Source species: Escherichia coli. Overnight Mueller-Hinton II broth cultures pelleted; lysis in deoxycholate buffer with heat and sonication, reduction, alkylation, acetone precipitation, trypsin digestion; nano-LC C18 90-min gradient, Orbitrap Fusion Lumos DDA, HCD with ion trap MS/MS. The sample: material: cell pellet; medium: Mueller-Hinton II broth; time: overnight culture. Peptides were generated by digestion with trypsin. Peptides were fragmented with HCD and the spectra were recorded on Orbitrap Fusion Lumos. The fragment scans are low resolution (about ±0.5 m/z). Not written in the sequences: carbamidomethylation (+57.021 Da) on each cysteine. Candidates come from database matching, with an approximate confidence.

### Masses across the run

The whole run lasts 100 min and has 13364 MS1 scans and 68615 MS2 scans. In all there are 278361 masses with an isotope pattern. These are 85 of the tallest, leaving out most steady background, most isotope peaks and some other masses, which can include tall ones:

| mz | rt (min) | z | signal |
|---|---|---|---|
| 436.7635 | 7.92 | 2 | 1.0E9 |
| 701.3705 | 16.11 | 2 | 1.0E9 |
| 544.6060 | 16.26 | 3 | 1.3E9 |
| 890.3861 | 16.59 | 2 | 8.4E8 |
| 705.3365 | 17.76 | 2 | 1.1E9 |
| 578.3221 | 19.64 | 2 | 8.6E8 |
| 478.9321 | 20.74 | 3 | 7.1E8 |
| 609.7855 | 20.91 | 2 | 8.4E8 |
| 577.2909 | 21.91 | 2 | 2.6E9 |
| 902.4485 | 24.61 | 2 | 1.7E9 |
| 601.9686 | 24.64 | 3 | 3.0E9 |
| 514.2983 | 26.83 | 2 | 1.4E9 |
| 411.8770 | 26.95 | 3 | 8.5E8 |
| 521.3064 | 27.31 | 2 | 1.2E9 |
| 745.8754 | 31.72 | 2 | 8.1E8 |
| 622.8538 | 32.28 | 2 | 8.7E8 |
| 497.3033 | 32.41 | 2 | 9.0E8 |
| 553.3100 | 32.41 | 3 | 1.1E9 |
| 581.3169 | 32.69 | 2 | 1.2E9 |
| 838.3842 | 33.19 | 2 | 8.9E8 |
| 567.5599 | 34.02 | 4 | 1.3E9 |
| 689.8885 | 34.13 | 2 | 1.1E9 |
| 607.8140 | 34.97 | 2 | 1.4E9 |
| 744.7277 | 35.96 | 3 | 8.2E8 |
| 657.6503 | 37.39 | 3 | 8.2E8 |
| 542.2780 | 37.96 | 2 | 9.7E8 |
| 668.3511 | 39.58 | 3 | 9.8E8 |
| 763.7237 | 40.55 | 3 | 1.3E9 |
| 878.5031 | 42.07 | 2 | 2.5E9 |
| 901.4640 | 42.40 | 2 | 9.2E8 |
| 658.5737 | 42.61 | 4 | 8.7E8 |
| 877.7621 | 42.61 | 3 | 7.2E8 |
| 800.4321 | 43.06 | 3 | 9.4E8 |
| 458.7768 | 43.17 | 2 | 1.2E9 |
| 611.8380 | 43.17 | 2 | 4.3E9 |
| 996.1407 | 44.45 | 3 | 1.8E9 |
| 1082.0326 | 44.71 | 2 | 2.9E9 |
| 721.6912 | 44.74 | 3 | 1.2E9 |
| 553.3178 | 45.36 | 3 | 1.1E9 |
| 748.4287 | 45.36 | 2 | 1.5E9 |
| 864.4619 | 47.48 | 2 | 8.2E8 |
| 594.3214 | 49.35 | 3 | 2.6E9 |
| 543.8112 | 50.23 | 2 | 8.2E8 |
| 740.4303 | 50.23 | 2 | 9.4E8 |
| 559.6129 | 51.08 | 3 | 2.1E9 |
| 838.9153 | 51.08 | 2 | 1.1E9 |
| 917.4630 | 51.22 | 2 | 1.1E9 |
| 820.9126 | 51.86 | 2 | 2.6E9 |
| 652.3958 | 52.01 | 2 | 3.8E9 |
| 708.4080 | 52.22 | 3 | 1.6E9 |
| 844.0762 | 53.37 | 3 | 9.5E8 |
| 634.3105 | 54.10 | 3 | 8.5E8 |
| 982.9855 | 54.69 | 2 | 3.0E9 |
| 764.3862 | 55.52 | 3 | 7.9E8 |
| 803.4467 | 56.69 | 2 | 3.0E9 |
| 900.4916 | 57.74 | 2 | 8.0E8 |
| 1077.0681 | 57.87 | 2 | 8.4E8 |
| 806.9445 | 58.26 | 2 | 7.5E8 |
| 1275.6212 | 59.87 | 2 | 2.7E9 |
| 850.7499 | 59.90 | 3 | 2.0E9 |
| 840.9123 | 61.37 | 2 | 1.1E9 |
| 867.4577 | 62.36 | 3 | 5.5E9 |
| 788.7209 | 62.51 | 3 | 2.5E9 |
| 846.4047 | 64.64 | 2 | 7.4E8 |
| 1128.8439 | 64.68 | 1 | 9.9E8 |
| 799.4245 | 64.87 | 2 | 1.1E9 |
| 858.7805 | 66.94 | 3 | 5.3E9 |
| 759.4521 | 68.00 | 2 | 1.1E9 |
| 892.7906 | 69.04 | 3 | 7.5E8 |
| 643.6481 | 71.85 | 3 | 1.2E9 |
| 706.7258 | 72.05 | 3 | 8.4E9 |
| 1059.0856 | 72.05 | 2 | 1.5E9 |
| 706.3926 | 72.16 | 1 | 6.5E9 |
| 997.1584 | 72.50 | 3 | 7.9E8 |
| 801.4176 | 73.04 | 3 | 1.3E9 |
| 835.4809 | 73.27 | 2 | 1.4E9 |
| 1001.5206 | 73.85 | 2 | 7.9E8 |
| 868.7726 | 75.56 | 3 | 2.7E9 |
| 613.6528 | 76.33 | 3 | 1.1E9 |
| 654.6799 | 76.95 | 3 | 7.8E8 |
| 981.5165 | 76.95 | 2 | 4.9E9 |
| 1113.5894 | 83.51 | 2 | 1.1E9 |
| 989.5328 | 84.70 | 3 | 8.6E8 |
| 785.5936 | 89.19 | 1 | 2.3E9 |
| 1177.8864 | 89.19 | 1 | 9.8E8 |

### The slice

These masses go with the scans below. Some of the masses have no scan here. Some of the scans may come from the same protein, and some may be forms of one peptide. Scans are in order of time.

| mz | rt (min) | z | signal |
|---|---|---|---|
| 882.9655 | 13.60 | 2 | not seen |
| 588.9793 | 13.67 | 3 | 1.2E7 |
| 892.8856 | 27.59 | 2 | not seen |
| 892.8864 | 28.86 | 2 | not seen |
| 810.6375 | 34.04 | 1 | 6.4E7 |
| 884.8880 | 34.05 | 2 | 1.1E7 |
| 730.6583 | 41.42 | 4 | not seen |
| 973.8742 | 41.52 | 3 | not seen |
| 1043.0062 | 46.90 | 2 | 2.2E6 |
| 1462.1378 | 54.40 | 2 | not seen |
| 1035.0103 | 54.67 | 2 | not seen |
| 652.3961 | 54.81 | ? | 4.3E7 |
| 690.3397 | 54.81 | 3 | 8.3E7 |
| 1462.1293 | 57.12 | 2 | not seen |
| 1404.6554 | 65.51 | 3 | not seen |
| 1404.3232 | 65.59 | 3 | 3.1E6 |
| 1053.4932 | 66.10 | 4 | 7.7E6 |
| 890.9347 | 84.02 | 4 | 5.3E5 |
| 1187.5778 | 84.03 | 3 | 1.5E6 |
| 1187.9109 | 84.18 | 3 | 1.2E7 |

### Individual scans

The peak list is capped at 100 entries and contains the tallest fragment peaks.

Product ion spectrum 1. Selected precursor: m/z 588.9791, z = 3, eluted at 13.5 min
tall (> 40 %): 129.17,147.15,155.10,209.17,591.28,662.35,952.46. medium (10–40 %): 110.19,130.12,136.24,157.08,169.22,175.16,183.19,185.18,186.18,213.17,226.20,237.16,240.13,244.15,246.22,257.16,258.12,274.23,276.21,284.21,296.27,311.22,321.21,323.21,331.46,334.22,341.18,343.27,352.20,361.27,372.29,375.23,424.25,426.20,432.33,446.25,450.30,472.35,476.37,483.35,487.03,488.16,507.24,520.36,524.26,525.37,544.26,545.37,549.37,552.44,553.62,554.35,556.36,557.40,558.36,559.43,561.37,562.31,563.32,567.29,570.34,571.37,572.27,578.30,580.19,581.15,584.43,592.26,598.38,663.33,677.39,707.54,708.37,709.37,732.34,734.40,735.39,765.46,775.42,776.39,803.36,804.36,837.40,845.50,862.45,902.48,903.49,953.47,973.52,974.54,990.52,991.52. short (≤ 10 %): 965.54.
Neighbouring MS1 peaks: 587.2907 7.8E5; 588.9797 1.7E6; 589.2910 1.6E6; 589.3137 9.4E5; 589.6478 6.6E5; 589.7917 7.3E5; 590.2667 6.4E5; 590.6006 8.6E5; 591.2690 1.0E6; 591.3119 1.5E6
Interpreted peaks: 147.15 = y1; 321.21 = y3; 450.30 = y4; 549.37 = y5; 677.39 = y6; 734.40 = y7; 862.45 = y8; 990.52 = y9; 552.44 = y10++; 707.54 = y14++; 237.16 = b2; 352.20 = b3; 520.36 = b5; 591.28 = b6; 662.35 = b7; 775.42 = b8; 903.49 = b9; 129.17 = y1-H2O; 209.17 = a2; 592.26 = b6 isotope; 663.33 = b7 isotope; 735.39 = y7 isotope; 776.39 = b8 isotope; 991.52 = y9 isotope
Top hit: HVDPAAAIQQGKVESSK
Probability: 0.99
From: Fumarate reductase iron-sulfur subunit (frdB, P0AC49)

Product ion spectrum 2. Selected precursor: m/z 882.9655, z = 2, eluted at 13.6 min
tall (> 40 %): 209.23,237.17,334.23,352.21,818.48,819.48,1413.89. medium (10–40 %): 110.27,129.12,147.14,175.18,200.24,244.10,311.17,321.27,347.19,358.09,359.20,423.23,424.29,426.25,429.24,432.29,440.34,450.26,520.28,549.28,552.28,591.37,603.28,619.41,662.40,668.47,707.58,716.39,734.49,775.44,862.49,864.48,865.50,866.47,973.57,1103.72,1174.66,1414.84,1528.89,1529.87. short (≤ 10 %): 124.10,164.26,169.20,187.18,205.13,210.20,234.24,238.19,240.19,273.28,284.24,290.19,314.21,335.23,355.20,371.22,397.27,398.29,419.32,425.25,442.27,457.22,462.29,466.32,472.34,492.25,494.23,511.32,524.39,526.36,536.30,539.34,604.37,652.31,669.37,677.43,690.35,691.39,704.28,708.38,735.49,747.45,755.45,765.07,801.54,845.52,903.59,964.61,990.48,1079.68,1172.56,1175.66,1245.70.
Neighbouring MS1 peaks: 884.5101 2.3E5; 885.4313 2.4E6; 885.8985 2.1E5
Same neutral mass as scan 1, at another charge and at about the same time. Shared peaks include that scan's y4, y5, y6, y7, y8, y9, y10++ and y14++.
Interpreted peaks: 147.14 = y1; 234.24 = y2; 321.27 = y3; 450.26 = y4; 549.28 = y5; 677.43 = y6; 734.49 = y7; 862.49 = y8; 990.48 = y9; 1103.72 = y10; 552.28 = y10++; 1174.66 = y11; 1245.70 = y12; 1413.89 = y14; 707.58 = y14++; 1528.89 = y15; 765.07 = y15++; 237.17 = b2; 352.21 = b3; 520.28 = b5; 591.37 = b6; 662.40 = b7; 775.44 = b8; 903.59 = b9; 129.12 = y1-H2O; 716.39 = y7-H2O; 845.52 = y8-NH3; 973.57 = y9-NH3; 334.23 = b3-H2O; 209.23 = a2; 492.25 = a5; 747.45 = a8; 735.49 = y7 isotope; 1175.66 = y11 isotope; 1414.84 = y14 isotope; 1529.87 = y15 isotope
Top hit: HVDPAAAIQQGKVESSK
Probability: 0.99
From: Fumarate reductase iron-sulfur subunit (frdB, P0AC49)

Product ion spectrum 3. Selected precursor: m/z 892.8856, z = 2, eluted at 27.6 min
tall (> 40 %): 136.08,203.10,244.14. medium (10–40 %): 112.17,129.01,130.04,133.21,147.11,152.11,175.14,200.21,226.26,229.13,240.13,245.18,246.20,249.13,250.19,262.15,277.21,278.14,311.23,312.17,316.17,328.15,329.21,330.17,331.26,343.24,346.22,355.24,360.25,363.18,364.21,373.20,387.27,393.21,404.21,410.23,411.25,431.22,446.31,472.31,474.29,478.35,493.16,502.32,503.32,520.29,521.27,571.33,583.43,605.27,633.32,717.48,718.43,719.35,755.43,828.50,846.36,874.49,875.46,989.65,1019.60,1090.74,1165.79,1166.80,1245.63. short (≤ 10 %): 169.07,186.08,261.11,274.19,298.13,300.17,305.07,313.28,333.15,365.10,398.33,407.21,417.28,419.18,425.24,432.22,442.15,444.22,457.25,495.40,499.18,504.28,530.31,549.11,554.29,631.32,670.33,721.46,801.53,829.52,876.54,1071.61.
Interpreted peaks: 147.11 = y1; 244.14 = y2; 343.24 = y3; 457.25 = y4; 571.33 = y5; 670.33 = y6; 801.53 = y7; 503.32 = y9++; 583.43 = y10++; 203.10 = b2; 316.17 = b3; 129.01 = y1-H2O; 554.29 = y5-NH3; 298.13 = b3-H2O; 175.14 = a2
Top hit: MAICGSCGM(ox)MVNNVPK
Probability: 0.90
Close rivals: MAICGSCGMM(ox)VNNVPK, probability 0.05
The site of the modification is ambiguous.
From: Fumarate reductase iron-sulfur subunit (frdB, P0AC49)

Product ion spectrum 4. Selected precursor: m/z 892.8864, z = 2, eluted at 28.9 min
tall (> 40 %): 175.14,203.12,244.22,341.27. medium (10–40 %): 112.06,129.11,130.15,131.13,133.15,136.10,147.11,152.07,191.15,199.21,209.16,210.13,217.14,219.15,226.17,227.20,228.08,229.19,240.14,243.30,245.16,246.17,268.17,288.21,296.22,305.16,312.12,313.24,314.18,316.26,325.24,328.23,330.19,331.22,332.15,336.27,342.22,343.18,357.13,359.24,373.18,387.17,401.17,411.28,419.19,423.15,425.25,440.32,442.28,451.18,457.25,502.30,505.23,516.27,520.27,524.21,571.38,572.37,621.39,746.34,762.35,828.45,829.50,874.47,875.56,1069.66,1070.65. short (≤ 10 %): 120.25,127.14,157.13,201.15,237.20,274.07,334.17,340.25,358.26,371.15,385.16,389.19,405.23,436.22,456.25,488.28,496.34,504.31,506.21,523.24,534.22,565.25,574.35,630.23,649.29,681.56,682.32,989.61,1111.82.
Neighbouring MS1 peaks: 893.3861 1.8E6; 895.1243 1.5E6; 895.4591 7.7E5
Interpreted peaks: 147.11 = y1; 244.22 = y2; 343.18 = y3; 457.25 = y4; 571.38 = y5; 989.61 = y9; 219.15 = b2; 332.15 = b3; 129.11 = y1-H2O; 226.17 = y2-H2O; 325.24 = y3-H2O; 440.32 = y4-NH3; 201.15 = b2-H2O; 314.18 = b3-H2O; 191.15 = a2
Top hit: M(ox)AICGSCGMMVNNVPK
Probability: 0.35
Close rivals: MAICGSCGM(ox)MVNNVPK, probability 0.35; MAICGSCGMM(ox)VNNVPK, probability 0.30
The site of the modification is ambiguous.
From: Fumarate reductase iron-sulfur subunit (frdB, P0AC49)

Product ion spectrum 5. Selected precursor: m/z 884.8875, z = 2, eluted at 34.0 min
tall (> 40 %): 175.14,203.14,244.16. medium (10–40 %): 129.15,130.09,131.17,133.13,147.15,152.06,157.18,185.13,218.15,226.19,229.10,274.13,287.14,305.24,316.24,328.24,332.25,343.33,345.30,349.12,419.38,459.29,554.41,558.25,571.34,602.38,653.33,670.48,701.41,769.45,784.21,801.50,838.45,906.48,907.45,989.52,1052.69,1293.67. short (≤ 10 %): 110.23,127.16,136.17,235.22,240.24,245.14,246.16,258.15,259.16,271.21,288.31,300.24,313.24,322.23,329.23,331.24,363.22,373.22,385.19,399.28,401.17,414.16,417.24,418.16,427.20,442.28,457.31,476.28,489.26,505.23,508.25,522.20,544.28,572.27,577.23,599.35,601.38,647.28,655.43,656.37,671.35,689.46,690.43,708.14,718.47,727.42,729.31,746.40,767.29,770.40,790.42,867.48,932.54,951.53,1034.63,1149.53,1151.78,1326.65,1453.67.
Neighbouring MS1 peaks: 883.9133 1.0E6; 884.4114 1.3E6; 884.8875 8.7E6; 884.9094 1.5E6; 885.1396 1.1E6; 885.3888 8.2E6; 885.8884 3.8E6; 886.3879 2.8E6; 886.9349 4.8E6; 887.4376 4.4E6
Relative to scan 3, this peptide measures about 16.00 Da lighter. Shared peaks include that scan's b3, y1, y2, y3, y4, y5, y6 and y7.
Interpreted peaks: 147.15 = y1; 244.16 = y2; 343.33 = y3; 457.31 = y4; 571.34 = y5; 670.48 = y6; 801.50 = y7; 932.54 = y8; 989.52 = y9; 1149.53 = y10; 1293.67 = y12; 647.28 = y12++; 1453.67 = y13; 727.42 = y13++; 203.14 = b2; 316.24 = b3; 476.28 = b4; 129.15 = y1-H2O; 226.19 = y2-H2O; 554.41 = y5-NH3; 653.33 = y6-NH3; 185.13 = b2-H2O; 602.38 = b6-H2O; 175.14 = a2; 505.23 = a5; 572.27 = y5 isotope; 671.35 = y6 isotope
Top hit: MAICGSCGMMVNNVPK
Probability: 0.99
From: Fumarate reductase iron-sulfur subunit (frdB, P0AC49)

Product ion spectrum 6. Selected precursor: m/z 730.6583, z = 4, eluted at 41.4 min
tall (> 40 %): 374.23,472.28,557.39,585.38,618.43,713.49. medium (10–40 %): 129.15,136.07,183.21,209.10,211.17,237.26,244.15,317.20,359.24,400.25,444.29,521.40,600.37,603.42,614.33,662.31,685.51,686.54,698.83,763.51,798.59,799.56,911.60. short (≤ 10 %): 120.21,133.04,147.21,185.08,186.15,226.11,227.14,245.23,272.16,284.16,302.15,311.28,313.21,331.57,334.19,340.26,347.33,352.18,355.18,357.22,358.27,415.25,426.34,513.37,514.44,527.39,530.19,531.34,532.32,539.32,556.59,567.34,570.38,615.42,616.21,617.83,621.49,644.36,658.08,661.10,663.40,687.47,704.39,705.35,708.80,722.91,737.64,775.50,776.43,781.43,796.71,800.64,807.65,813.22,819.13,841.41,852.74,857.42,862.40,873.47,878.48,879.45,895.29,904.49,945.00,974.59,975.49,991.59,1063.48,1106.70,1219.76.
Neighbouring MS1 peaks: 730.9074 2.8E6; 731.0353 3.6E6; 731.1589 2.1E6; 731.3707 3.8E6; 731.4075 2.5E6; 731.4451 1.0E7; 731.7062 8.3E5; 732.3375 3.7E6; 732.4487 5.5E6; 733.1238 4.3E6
Compared with scan 2, this peptide measures about 1154.69 Da heavier. The peaks in common include that scan's b2, b3, b7 and b8.
Interpreted peaks: 272.16 = y2; 400.25 = y3; 513.37 = y4; 614.33 = y5; 685.51 = y6; 798.59 = y7; 911.60 = y8; 852.74 = y15++; 237.26 = b2; 352.18 = b3; 662.31 = b7; 775.50 = b8; 722.91 = b14++; 334.19 = b3-H2O; 644.36 = b7-H2O; 209.10 = a2; 120.21 = imm F; 615.42 = y5 isotope; 663.40 = b7 isotope; 686.54 = y6 isotope; 799.56 = y7 isotope
Top hit: HVDPAAAIQQGKVESSKDFLIATLKPR
Probability: 0.99
From: Fumarate reductase iron-sulfur subunit (frdB, P0AC49)

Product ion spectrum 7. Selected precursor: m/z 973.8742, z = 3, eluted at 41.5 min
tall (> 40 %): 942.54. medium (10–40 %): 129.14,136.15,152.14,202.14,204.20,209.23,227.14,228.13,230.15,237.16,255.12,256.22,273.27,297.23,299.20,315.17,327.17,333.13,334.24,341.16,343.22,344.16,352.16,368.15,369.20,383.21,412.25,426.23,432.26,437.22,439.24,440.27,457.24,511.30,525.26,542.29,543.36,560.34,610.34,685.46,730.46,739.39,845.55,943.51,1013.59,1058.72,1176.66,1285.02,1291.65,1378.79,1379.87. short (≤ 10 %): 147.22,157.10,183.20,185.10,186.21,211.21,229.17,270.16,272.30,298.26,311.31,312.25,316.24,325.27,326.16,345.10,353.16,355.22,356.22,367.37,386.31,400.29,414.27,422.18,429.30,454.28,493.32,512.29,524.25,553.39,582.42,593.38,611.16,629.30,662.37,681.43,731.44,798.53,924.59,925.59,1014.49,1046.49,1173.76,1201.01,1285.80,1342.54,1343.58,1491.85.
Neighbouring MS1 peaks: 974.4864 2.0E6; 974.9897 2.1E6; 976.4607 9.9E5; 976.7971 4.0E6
The same neutral mass as scan 6, in a different charge state and at about the same time. Recurring here: that scan's b2, b3, b7, y2, y3, y6 and y7.
Interpreted peaks: 272.30 = y2; 400.29 = y3; 685.46 = y6; 343.22 = y6++; 798.53 = y7; 1058.72 = y9; 1173.76 = y10; 1201.01 = y22++; 1285.02 = y24++; 1342.54 = y25++; 237.16 = b2; 352.16 = b3; 662.37 = b7; 157.10 = y1-H2O; 255.12 = y2-NH3; 383.21 = y3-NH3; 1013.59 = b10-H2O; 209.23 = a2
Top hit: HVDPAAAIQQGKVESSKDFLIATLKPR
Probability: 0.90
From: Fumarate reductase iron-sulfur subunit (frdB, P0AC49)

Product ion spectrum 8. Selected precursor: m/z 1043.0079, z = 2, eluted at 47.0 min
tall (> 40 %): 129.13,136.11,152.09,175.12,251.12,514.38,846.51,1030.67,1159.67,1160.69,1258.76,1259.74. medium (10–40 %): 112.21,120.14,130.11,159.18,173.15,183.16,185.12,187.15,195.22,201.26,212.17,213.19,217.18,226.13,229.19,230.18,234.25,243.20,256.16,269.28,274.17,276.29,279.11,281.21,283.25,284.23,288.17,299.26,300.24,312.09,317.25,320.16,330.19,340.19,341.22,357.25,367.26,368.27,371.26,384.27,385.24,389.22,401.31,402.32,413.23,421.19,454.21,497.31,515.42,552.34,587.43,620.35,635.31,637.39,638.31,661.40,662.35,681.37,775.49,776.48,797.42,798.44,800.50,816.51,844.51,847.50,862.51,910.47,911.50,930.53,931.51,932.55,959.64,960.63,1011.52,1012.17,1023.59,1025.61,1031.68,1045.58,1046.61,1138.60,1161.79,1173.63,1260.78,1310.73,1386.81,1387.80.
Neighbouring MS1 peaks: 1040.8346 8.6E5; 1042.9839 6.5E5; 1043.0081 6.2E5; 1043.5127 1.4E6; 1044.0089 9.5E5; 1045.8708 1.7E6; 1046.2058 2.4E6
Interpreted peaks: 175.12 = y1; 514.38 = y4; 661.40 = y5; 775.49 = y6; 846.51 = y7; 959.64 = y8; 1030.67 = y9; 1159.67 = y10; 1258.76 = y11; 1386.81 = y12; 279.11 = b2; 552.34 = b5; 1310.73 = b12; 497.31 = y4-NH3; 681.37 = b6-H2O; 251.12 = a2; 120.14 = imm F; 136.11 = imm Y; 515.42 = y4 isotope; 662.35 = y5 isotope; 776.48 = y6 isotope; 847.50 = y7 isotope; 960.63 = y8 isotope; 1031.68 = y9 isotope; 1160.69 = y10 isotope; 1259.74 = y11 isotope; 1387.80 = y12 isotope
Top hit: DYTDGM(ox)KVEALANFPIER
Probability: 0.90
From: Fumarate reductase iron-sulfur subunit (frdB, P0AC49)

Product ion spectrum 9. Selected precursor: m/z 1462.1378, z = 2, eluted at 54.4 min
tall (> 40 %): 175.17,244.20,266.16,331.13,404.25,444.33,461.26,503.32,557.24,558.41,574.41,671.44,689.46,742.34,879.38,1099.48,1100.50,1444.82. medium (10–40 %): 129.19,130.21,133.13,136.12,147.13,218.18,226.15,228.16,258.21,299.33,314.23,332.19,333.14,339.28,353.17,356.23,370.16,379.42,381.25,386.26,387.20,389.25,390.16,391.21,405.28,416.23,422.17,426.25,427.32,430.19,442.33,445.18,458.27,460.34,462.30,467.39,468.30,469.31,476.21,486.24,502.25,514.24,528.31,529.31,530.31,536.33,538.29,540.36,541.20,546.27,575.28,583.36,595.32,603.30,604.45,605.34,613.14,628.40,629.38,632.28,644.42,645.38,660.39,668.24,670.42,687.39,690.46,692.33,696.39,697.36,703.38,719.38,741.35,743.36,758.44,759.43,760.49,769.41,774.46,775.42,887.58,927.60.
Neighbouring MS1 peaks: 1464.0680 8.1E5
Interpreted peaks: 147.13 = y1; 244.20 = y2; 404.25 = y3; 503.32 = y4; 632.28 = y5; 719.38 = y6; 879.38 = y7; 1099.48 = y9; 331.13 = b3; 444.33 = b4; 558.41 = b5; 887.58 = b8; 129.19 = y1-H2O; 226.15 = y2-H2O; 386.26 = y3-H2O; 486.24 = y4-NH3; 426.25 = b4-H2O; 540.36 = b5-H2O; 628.40 = b6-NH3; 175.17 = a2; 416.23 = a4; 530.31 = a5; 136.12 = imm Y; 405.28 = y3 isotope; 1100.50 = y9 isotope
Top hit: MAQLNSQNGVWSCTFVGYCSEVCPK picked at isotope +1
Probability: 0.85
Close rivals: MAQLNSQN(deam)GVWSCTFVGYCSEVCPK, probability 0.10
Either deamidation, or the instrument picked a heavier isotope.
From: Fumarate reductase iron-sulfur subunit (frdB, P0AC49)

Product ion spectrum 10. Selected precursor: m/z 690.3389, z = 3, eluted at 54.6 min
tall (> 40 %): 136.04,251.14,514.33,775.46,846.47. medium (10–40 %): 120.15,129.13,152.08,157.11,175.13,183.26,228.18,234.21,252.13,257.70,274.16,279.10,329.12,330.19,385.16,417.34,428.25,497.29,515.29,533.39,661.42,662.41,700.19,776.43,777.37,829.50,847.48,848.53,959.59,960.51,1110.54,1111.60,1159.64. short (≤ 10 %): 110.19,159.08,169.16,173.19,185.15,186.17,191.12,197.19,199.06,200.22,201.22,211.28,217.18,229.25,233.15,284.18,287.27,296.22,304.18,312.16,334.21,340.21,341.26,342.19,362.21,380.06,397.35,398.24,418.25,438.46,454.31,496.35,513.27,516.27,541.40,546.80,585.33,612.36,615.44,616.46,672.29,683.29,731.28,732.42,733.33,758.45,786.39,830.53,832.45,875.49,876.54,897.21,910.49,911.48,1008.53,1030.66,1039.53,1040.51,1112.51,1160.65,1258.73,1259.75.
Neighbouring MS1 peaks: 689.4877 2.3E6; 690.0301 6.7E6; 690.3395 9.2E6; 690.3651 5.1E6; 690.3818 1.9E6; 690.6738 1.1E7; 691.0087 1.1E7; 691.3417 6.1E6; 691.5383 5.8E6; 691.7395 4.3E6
Against scan 8, this peptide measures about 16.01 Da lighter. Recurring here: that scan's y4, y5, y6, y7, y8, y9, y10 and y11.
Interpreted peaks: 175.13 = y1; 304.18 = y2; 417.34 = y3; 514.33 = y4; 257.70 = y4++; 661.42 = y5; 775.46 = y6; 846.47 = y7; 959.59 = y8; 1030.66 = y9; 1159.64 = y10; 1258.73 = y11; 279.10 = b2; 380.06 = b3; 683.29 = b6; 910.49 = b8; 1039.53 = b9; 1110.54 = b10; 612.36 = b11++; 157.11 = y1-H2O; 496.35 = y4-H2O; 497.29 = y4-NH3; 758.45 = y6-NH3; 829.50 = y7-NH3; 362.21 = b3-H2O; 546.80 = b10-H2O++; 251.14 = a2; 120.15 = imm F; 136.04 = imm Y; 515.29 = y4 isotope; 776.43 = y6 isotope; 830.53 = y7-NH3 isotope; 847.48 = y7 isotope; 911.48 = b8 isotope; 1111.60 = b10 isotope; 1160.65 = y10 isotope; 1259.75 = y11 isotope
Top hit: DYTDGMKVEALANFPIER
Probability: 0.99
From: Fumarate reductase iron-sulfur subunit (frdB, P0AC49)

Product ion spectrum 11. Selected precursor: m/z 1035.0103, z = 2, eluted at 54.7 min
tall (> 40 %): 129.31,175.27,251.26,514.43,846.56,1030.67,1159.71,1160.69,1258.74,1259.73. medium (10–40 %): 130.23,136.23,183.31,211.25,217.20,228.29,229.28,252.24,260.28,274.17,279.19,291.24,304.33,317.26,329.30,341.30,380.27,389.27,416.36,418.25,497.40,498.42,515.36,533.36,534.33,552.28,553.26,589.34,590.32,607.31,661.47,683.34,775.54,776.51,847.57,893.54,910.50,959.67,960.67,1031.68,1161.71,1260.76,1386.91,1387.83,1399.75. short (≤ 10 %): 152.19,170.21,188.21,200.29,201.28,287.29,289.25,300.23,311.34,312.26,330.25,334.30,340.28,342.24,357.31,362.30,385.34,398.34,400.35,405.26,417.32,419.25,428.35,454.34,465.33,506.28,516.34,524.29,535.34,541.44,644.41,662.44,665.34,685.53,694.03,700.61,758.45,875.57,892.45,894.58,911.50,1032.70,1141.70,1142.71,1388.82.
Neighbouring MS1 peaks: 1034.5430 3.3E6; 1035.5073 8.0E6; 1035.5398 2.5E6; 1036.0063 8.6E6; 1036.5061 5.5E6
Same neutral mass as scan 10, in a different charge state and at about the same time. Shared peaks include scan 10's y4, y5, y6, y7, y8, y9, y10 and y11.
Interpreted peaks: 175.27 = y1; 304.33 = y2; 417.32 = y3; 514.43 = y4; 661.47 = y5; 775.54 = y6; 846.56 = y7; 959.67 = y8; 1030.67 = y9; 1159.71 = y10; 1258.74 = y11; 1386.91 = y12; 694.03 = y12++; 279.19 = b2; 380.27 = b3; 552.28 = b5; 683.34 = b6; 910.50 = b8; 400.35 = y3-NH3; 497.40 = y4-NH3; 644.41 = y5-NH3; 758.45 = y6-NH3; 1141.70 = y10-H2O; 362.30 = b3-H2O; 534.33 = b5-H2O; 665.34 = b6-H2O; 892.45 = b8-H2O; 893.54 = b8-NH3; 251.26 = a2; 524.29 = a5; 136.23 = imm Y; 498.42 = y4-NH3 isotope; 515.36 = y4 isotope; 535.34 = b5-H2O isotope; 553.26 = b5 isotope; 662.44 = y5 isotope; 776.51 = y6 isotope; 847.57 = y7 isotope; 894.58 = b8-NH3 isotope; 911.50 = b8 isotope; 960.67 = y8 isotope; 1031.68 = y9 isotope; 1160.69 = y10 isotope; 1259.73 = y11 isotope; 1387.83 = y12 isotope
Top hit: DYTDGMKVEALANFPIER
Probability: 0.90
From: Fumarate reductase iron-sulfur subunit (frdB, P0AC49)

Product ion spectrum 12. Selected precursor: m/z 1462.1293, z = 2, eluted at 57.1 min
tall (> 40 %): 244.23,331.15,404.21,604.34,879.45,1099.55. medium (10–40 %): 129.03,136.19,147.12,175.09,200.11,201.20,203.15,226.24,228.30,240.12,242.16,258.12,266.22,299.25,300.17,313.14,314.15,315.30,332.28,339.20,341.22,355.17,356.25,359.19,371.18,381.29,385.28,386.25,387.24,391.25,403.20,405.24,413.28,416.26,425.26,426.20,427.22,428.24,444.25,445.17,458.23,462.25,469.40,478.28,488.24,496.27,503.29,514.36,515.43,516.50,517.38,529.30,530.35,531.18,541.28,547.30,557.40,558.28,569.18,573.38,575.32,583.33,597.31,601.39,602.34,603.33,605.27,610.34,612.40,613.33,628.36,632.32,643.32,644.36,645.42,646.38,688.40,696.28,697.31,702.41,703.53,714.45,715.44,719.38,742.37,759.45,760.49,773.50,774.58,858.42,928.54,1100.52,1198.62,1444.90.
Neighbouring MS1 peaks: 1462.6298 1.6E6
Interpreted peaks: 147.12 = y1; 244.23 = y2; 404.21 = y3; 503.29 = y4; 632.32 = y5; 719.38 = y6; 879.45 = y7; 1099.55 = y9; 1198.62 = y10; 203.15 = b2; 331.15 = b3; 444.25 = b4; 558.28 = b5; 645.42 = b6; 773.50 = b7; 386.25 = y3-H2O; 313.14 = b3-H2O; 426.20 = b4-H2O; 541.28 = b5-NH3; 628.36 = b6-NH3; 175.09 = a2; 416.26 = a4; 530.35 = a5; 136.19 = imm Y; 405.24 = y3 isotope; 1100.52 = y9 isotope
Top hit: MAQLNSQN(deam)GVWSCTFVGYCSEVCPK
Probability: 0.80
Close rivals: none of these, probability 0.20
From: Fumarate reductase iron-sulfur subunit (frdB, P0AC49), if the peptide is right

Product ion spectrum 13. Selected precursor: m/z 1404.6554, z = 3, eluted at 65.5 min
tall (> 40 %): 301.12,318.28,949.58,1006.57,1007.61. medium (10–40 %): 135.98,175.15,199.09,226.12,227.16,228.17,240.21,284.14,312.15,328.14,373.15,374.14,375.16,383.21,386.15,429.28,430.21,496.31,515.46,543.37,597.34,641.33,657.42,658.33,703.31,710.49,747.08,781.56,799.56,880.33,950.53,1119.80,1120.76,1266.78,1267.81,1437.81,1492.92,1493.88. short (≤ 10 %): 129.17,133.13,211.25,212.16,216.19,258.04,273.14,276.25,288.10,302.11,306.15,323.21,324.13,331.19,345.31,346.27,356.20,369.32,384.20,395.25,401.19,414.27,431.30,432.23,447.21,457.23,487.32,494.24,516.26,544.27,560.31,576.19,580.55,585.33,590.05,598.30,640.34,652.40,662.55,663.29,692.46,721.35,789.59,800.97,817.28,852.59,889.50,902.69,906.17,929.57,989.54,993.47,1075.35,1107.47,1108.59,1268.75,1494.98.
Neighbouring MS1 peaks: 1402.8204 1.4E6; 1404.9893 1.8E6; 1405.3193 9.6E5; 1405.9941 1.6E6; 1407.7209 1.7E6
Interpreted peaks: 175.15 = y1; 312.15 = y2; 383.21 = y3; 496.31 = y4; 597.34 = y5; 710.49 = y6; 781.56 = y7; 852.59 = y8; 949.58 = y9; 1006.57 = y10; 1119.80 = y11; 560.31 = y11++; 1266.78 = y12; 1492.92 = y14; 747.08 = y14++; 1075.35 = y20++; 301.12 = b2; 429.28 = b3; 576.19 = b4; 663.29 = b5; 880.33 = b7; 993.47 = b8; 1107.47 = b9; 799.56 = b13++; 692.46 = y6-H2O; 989.54 = y10-NH3; 703.31 = b6-NH3; 273.14 = a2; 401.19 = a3; 598.30 = y5 isotope; 950.53 = y9 isotope; 1007.61 = y10 isotope; 1108.59 = b9 isotope; 1120.76 = y11 isotope; 1493.88 = y14 isotope
Top hit: YHQFSGCINCGLCYAACPQFGLNPEFIGPAAITLAHR picked at isotope +1
Probability: 0.55
Close rivals: YHQFSGCINCGLCYAACPQFGLN(deam)PEFIGPAAITLAHR, probability 0.40
Either deamidation, or the instrument picked a heavier isotope.
From: Fumarate reductase iron-sulfur subunit (frdB, P0AC49)

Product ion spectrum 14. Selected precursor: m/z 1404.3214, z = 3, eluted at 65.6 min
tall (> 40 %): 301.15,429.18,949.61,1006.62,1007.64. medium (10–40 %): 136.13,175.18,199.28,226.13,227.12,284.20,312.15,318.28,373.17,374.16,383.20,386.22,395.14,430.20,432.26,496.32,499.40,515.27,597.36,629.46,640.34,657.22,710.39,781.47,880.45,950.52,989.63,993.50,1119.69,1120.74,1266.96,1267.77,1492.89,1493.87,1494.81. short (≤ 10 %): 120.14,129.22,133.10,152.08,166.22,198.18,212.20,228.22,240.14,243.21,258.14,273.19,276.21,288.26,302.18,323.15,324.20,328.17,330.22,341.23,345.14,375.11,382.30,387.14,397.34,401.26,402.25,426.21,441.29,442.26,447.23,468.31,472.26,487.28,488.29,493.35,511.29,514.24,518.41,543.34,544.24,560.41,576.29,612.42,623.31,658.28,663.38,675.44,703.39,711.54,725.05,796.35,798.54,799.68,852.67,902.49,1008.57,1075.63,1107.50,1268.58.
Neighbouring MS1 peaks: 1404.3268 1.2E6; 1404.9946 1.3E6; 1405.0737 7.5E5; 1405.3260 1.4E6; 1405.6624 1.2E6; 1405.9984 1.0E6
Interpreted peaks: 175.18 = y1; 312.15 = y2; 383.20 = y3; 496.32 = y4; 597.36 = y5; 710.39 = y6; 781.47 = y7; 852.67 = y8; 949.61 = y9; 1006.62 = y10; 1119.69 = y11; 560.41 = y11++; 1492.89 = y14; 301.15 = b2; 429.18 = b3; 576.29 = b4; 663.38 = b5; 880.45 = b7; 993.50 = b8; 1107.50 = b9; 989.63 = y10-NH3; 703.39 = b6-NH3; 273.19 = a2; 401.26 = a3; 120.14 = imm F; 136.13 = imm Y; 711.54 = y6 isotope; 950.52 = y9 isotope; 1007.64 = y10 isotope; 1120.74 = y11 isotope; 1493.87 = y14 isotope
Top hit: YHQFSGCINCGLCYAACPQFGLNPEFIGPAAITLAHR
Probability: 0.99
From: Fumarate reductase iron-sulfur subunit (frdB, P0AC49)

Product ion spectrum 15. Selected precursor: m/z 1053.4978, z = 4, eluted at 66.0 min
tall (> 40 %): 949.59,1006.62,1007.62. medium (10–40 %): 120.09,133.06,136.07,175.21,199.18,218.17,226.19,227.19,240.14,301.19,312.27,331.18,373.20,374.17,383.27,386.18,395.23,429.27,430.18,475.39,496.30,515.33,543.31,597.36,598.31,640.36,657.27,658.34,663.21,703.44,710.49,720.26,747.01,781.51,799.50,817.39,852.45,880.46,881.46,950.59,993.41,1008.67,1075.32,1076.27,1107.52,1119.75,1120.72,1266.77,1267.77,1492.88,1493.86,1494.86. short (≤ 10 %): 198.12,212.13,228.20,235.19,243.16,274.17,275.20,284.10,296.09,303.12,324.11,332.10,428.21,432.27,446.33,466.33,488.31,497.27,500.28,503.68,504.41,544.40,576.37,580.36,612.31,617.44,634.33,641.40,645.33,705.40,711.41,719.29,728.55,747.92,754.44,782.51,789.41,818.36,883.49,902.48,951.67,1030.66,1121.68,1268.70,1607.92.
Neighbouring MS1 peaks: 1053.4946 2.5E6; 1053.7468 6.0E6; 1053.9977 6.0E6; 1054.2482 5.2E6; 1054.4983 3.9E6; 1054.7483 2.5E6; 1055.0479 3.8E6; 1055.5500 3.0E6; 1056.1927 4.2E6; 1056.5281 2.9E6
The same neutral mass as scan 14, in a different charge state and at about the same time. Shared peaks include scan 14's y4, y5, y6, y7, y9, y10, y11 and y14.
Interpreted peaks: 175.21 = y1; 312.27 = y2; 383.27 = y3; 496.30 = y4; 597.36 = y5; 710.49 = y6; 781.51 = y7; 949.59 = y9; 475.39 = y9++; 1006.62 = y10; 1119.75 = y11; 1266.77 = y12; 1492.88 = y14; 747.01 = y14++; 1075.32 = y20++; 301.19 = b2; 429.27 = b3; 576.37 = b4; 720.26 = b6; 880.46 = b7; 993.41 = b8; 1107.52 = b9; 634.33 = b10++; 719.29 = b12++; 799.50 = b13++; 580.36 = y5-NH3; 645.33 = b5-H2O; 663.21 = b5 or b11++; 852.45 = y8 or a7; 120.09 = imm F; 136.07 = imm Y; 598.31 = y5 isotope; 711.41 = y6 isotope; 782.51 = y7 isotope; 881.46 = b7 isotope; 950.59 = y9 isotope; 1007.62 = y10 isotope; 1120.72 = y11 isotope; 1493.86 = y14 isotope
Top hit: YHQFSGCINCGLCYAACPQFGLNPEFIGPAAITLAHR
Probability: 0.99
From: Fumarate reductase iron-sulfur subunit (frdB, P0AC49)

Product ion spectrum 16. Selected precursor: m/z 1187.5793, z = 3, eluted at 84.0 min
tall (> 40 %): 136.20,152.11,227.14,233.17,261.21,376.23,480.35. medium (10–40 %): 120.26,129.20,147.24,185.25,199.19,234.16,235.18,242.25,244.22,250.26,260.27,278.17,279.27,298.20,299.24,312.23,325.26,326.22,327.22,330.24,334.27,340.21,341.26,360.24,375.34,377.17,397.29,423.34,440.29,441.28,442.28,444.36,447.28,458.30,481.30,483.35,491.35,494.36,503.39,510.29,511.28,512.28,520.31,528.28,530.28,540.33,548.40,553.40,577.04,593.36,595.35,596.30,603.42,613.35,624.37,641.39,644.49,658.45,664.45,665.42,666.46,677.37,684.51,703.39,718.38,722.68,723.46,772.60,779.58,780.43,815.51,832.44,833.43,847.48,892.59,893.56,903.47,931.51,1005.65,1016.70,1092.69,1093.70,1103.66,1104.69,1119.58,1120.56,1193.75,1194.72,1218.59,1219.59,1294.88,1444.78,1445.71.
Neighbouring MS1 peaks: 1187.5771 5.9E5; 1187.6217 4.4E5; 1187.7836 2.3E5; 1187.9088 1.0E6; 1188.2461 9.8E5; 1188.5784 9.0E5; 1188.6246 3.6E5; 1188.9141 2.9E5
Interpreted peaks: 147.24 = y1; 260.27 = y2; 423.34 = y3; 480.35 = y4; 593.36 = y5; 664.45 = y6; 779.58 = y7; 892.59 = y8; 1005.65 = y9; 503.39 = y9++; 1092.69 = y10; 1193.75 = y11; 1294.88 = y12; 278.17 = b2; 603.42 = b5; 718.38 = b6; 129.20 = y1-H2O; 242.25 = y2-H2O; 261.21 = b2-NH3; 250.26 = a2; 120.26 = imm F; 136.20 = imm Y; 481.30 = y4 isotope; 665.42 = y6 isotope; 780.43 = y7 isotope; 893.56 = y8 isotope; 1093.70 = y10 isotope; 1194.72 = y11 isotope
Top hit: YNPEVDTAPHSAFYEVPYDATTSLLDALGYIK
Probability: 0.98
From: Fumarate reductase iron-sulfur subunit (frdB, P0AC49)

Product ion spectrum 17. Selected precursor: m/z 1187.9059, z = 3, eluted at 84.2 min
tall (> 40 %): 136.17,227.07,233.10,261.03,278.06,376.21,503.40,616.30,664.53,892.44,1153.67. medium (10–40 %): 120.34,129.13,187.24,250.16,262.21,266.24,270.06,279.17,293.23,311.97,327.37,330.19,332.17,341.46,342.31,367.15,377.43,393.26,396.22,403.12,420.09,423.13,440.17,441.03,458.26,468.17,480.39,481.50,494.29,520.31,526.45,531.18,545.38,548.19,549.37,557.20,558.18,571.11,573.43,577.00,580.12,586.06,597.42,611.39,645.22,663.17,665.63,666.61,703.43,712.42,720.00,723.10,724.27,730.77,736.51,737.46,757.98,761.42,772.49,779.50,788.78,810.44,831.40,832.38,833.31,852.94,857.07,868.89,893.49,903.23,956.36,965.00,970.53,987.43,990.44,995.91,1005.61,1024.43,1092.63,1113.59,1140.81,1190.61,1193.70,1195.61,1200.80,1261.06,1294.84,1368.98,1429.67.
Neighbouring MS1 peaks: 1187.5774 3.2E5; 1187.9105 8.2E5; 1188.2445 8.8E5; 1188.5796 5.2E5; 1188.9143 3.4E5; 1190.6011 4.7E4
Interpreted peaks: 423.13 = y3; 480.39 = y4; 664.53 = y6; 779.50 = y7; 892.44 = y8; 1005.61 = y9; 503.40 = y9++; 1092.63 = y10; 1193.70 = y11; 1294.84 = y12; 278.06 = b2; 987.43 = b9; 1429.67 = b13; 129.13 = y1-H2O; 761.42 = y7-H2O; 261.03 = b2-NH3; 250.16 = a2; 136.17 = imm Y; 665.63 = y6 isotope; 893.49 = y8 isotope
Top hit: YNPEVDTAPHSAFYEVPYDATTSLLDALGYIK picked at isotope +1
Probability: 0.60
Close rivals: YN(deam)PEVDTAPHSAFYEVPYDATTSLLDALGYIK, probability 0.10; none of these, probability 0.30
Either deamidation, or the instrument picked a heavier isotope.
From: Fumarate reductase iron-sulfur subunit (frdB, P0AC49), if the peptide is right

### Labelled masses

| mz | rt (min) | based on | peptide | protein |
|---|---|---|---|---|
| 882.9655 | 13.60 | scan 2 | HVDPAAAIQQGKVESSK | frdB |
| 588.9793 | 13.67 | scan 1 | HVDPAAAIQQGKVESSK | frdB |
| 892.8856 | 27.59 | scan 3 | MAICGSCGM(ox)MVNNVPK (site uncertain) | frdB |
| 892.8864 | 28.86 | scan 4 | M(ox)AICGSCGMMVNNVPK (site uncertain) | frdB |
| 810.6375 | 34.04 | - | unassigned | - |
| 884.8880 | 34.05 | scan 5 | MAICGSCGMMVNNVPK | frdB |
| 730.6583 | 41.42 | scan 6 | HVDPAAAIQQGKVESSKDFLIATLKPR | frdB |
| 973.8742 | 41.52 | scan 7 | HVDPAAAIQQGKVESSKDFLIATLKPR | frdB |
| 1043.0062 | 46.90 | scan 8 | DYTDGM(ox)KVEALANFPIER | frdB |
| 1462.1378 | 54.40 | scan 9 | MAQLNSQNGVWSCTFVGYCSEVCPK picked at isotope +1 | frdB |
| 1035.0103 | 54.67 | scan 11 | DYTDGMKVEALANFPIER | frdB |
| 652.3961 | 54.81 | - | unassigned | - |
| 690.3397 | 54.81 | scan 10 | DYTDGMKVEALANFPIER | frdB |
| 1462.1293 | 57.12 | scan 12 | MAQLNSQN(deam)GVWSCTFVGYCSEVCPK (uncertain) | frdB, if the peptide is right |
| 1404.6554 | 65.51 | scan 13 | YHQFSGCINCGLCYAACPQFGLNPEFIGPAAITLAHR picked at isotope +1 (uncertain) | frdB |
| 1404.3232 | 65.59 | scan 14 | YHQFSGCINCGLCYAACPQFGLNPEFIGPAAITLAHR | frdB |
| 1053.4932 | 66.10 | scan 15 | YHQFSGCINCGLCYAACPQFGLNPEFIGPAAITLAHR | frdB |
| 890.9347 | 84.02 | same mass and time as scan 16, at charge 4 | YNPEVDTAPHSAFYEVPYDATTSLLDALGYIK | frdB |
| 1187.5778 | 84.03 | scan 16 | YNPEVDTAPHSAFYEVPYDATTSLLDALGYIK | frdB |
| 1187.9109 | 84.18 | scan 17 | YNPEVDTAPHSAFYEVPYDATTSLLDALGYIK picked at isotope +1 (uncertain) | frdB, if the peptide is right |

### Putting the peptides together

- Scans 1, 2, 3, 4, 5, 6, 7, 8, 9, 10, 11, 13, 14, 15 and 16: 7 peptides of Fumarate reductase iron-sulfur subunit (frdB, P0AC49). These scans cover residues 14-45, 60-75, 84-101, 143-179 and 193-244 of its 244 residues. Scans 12 and 17 may belong here too.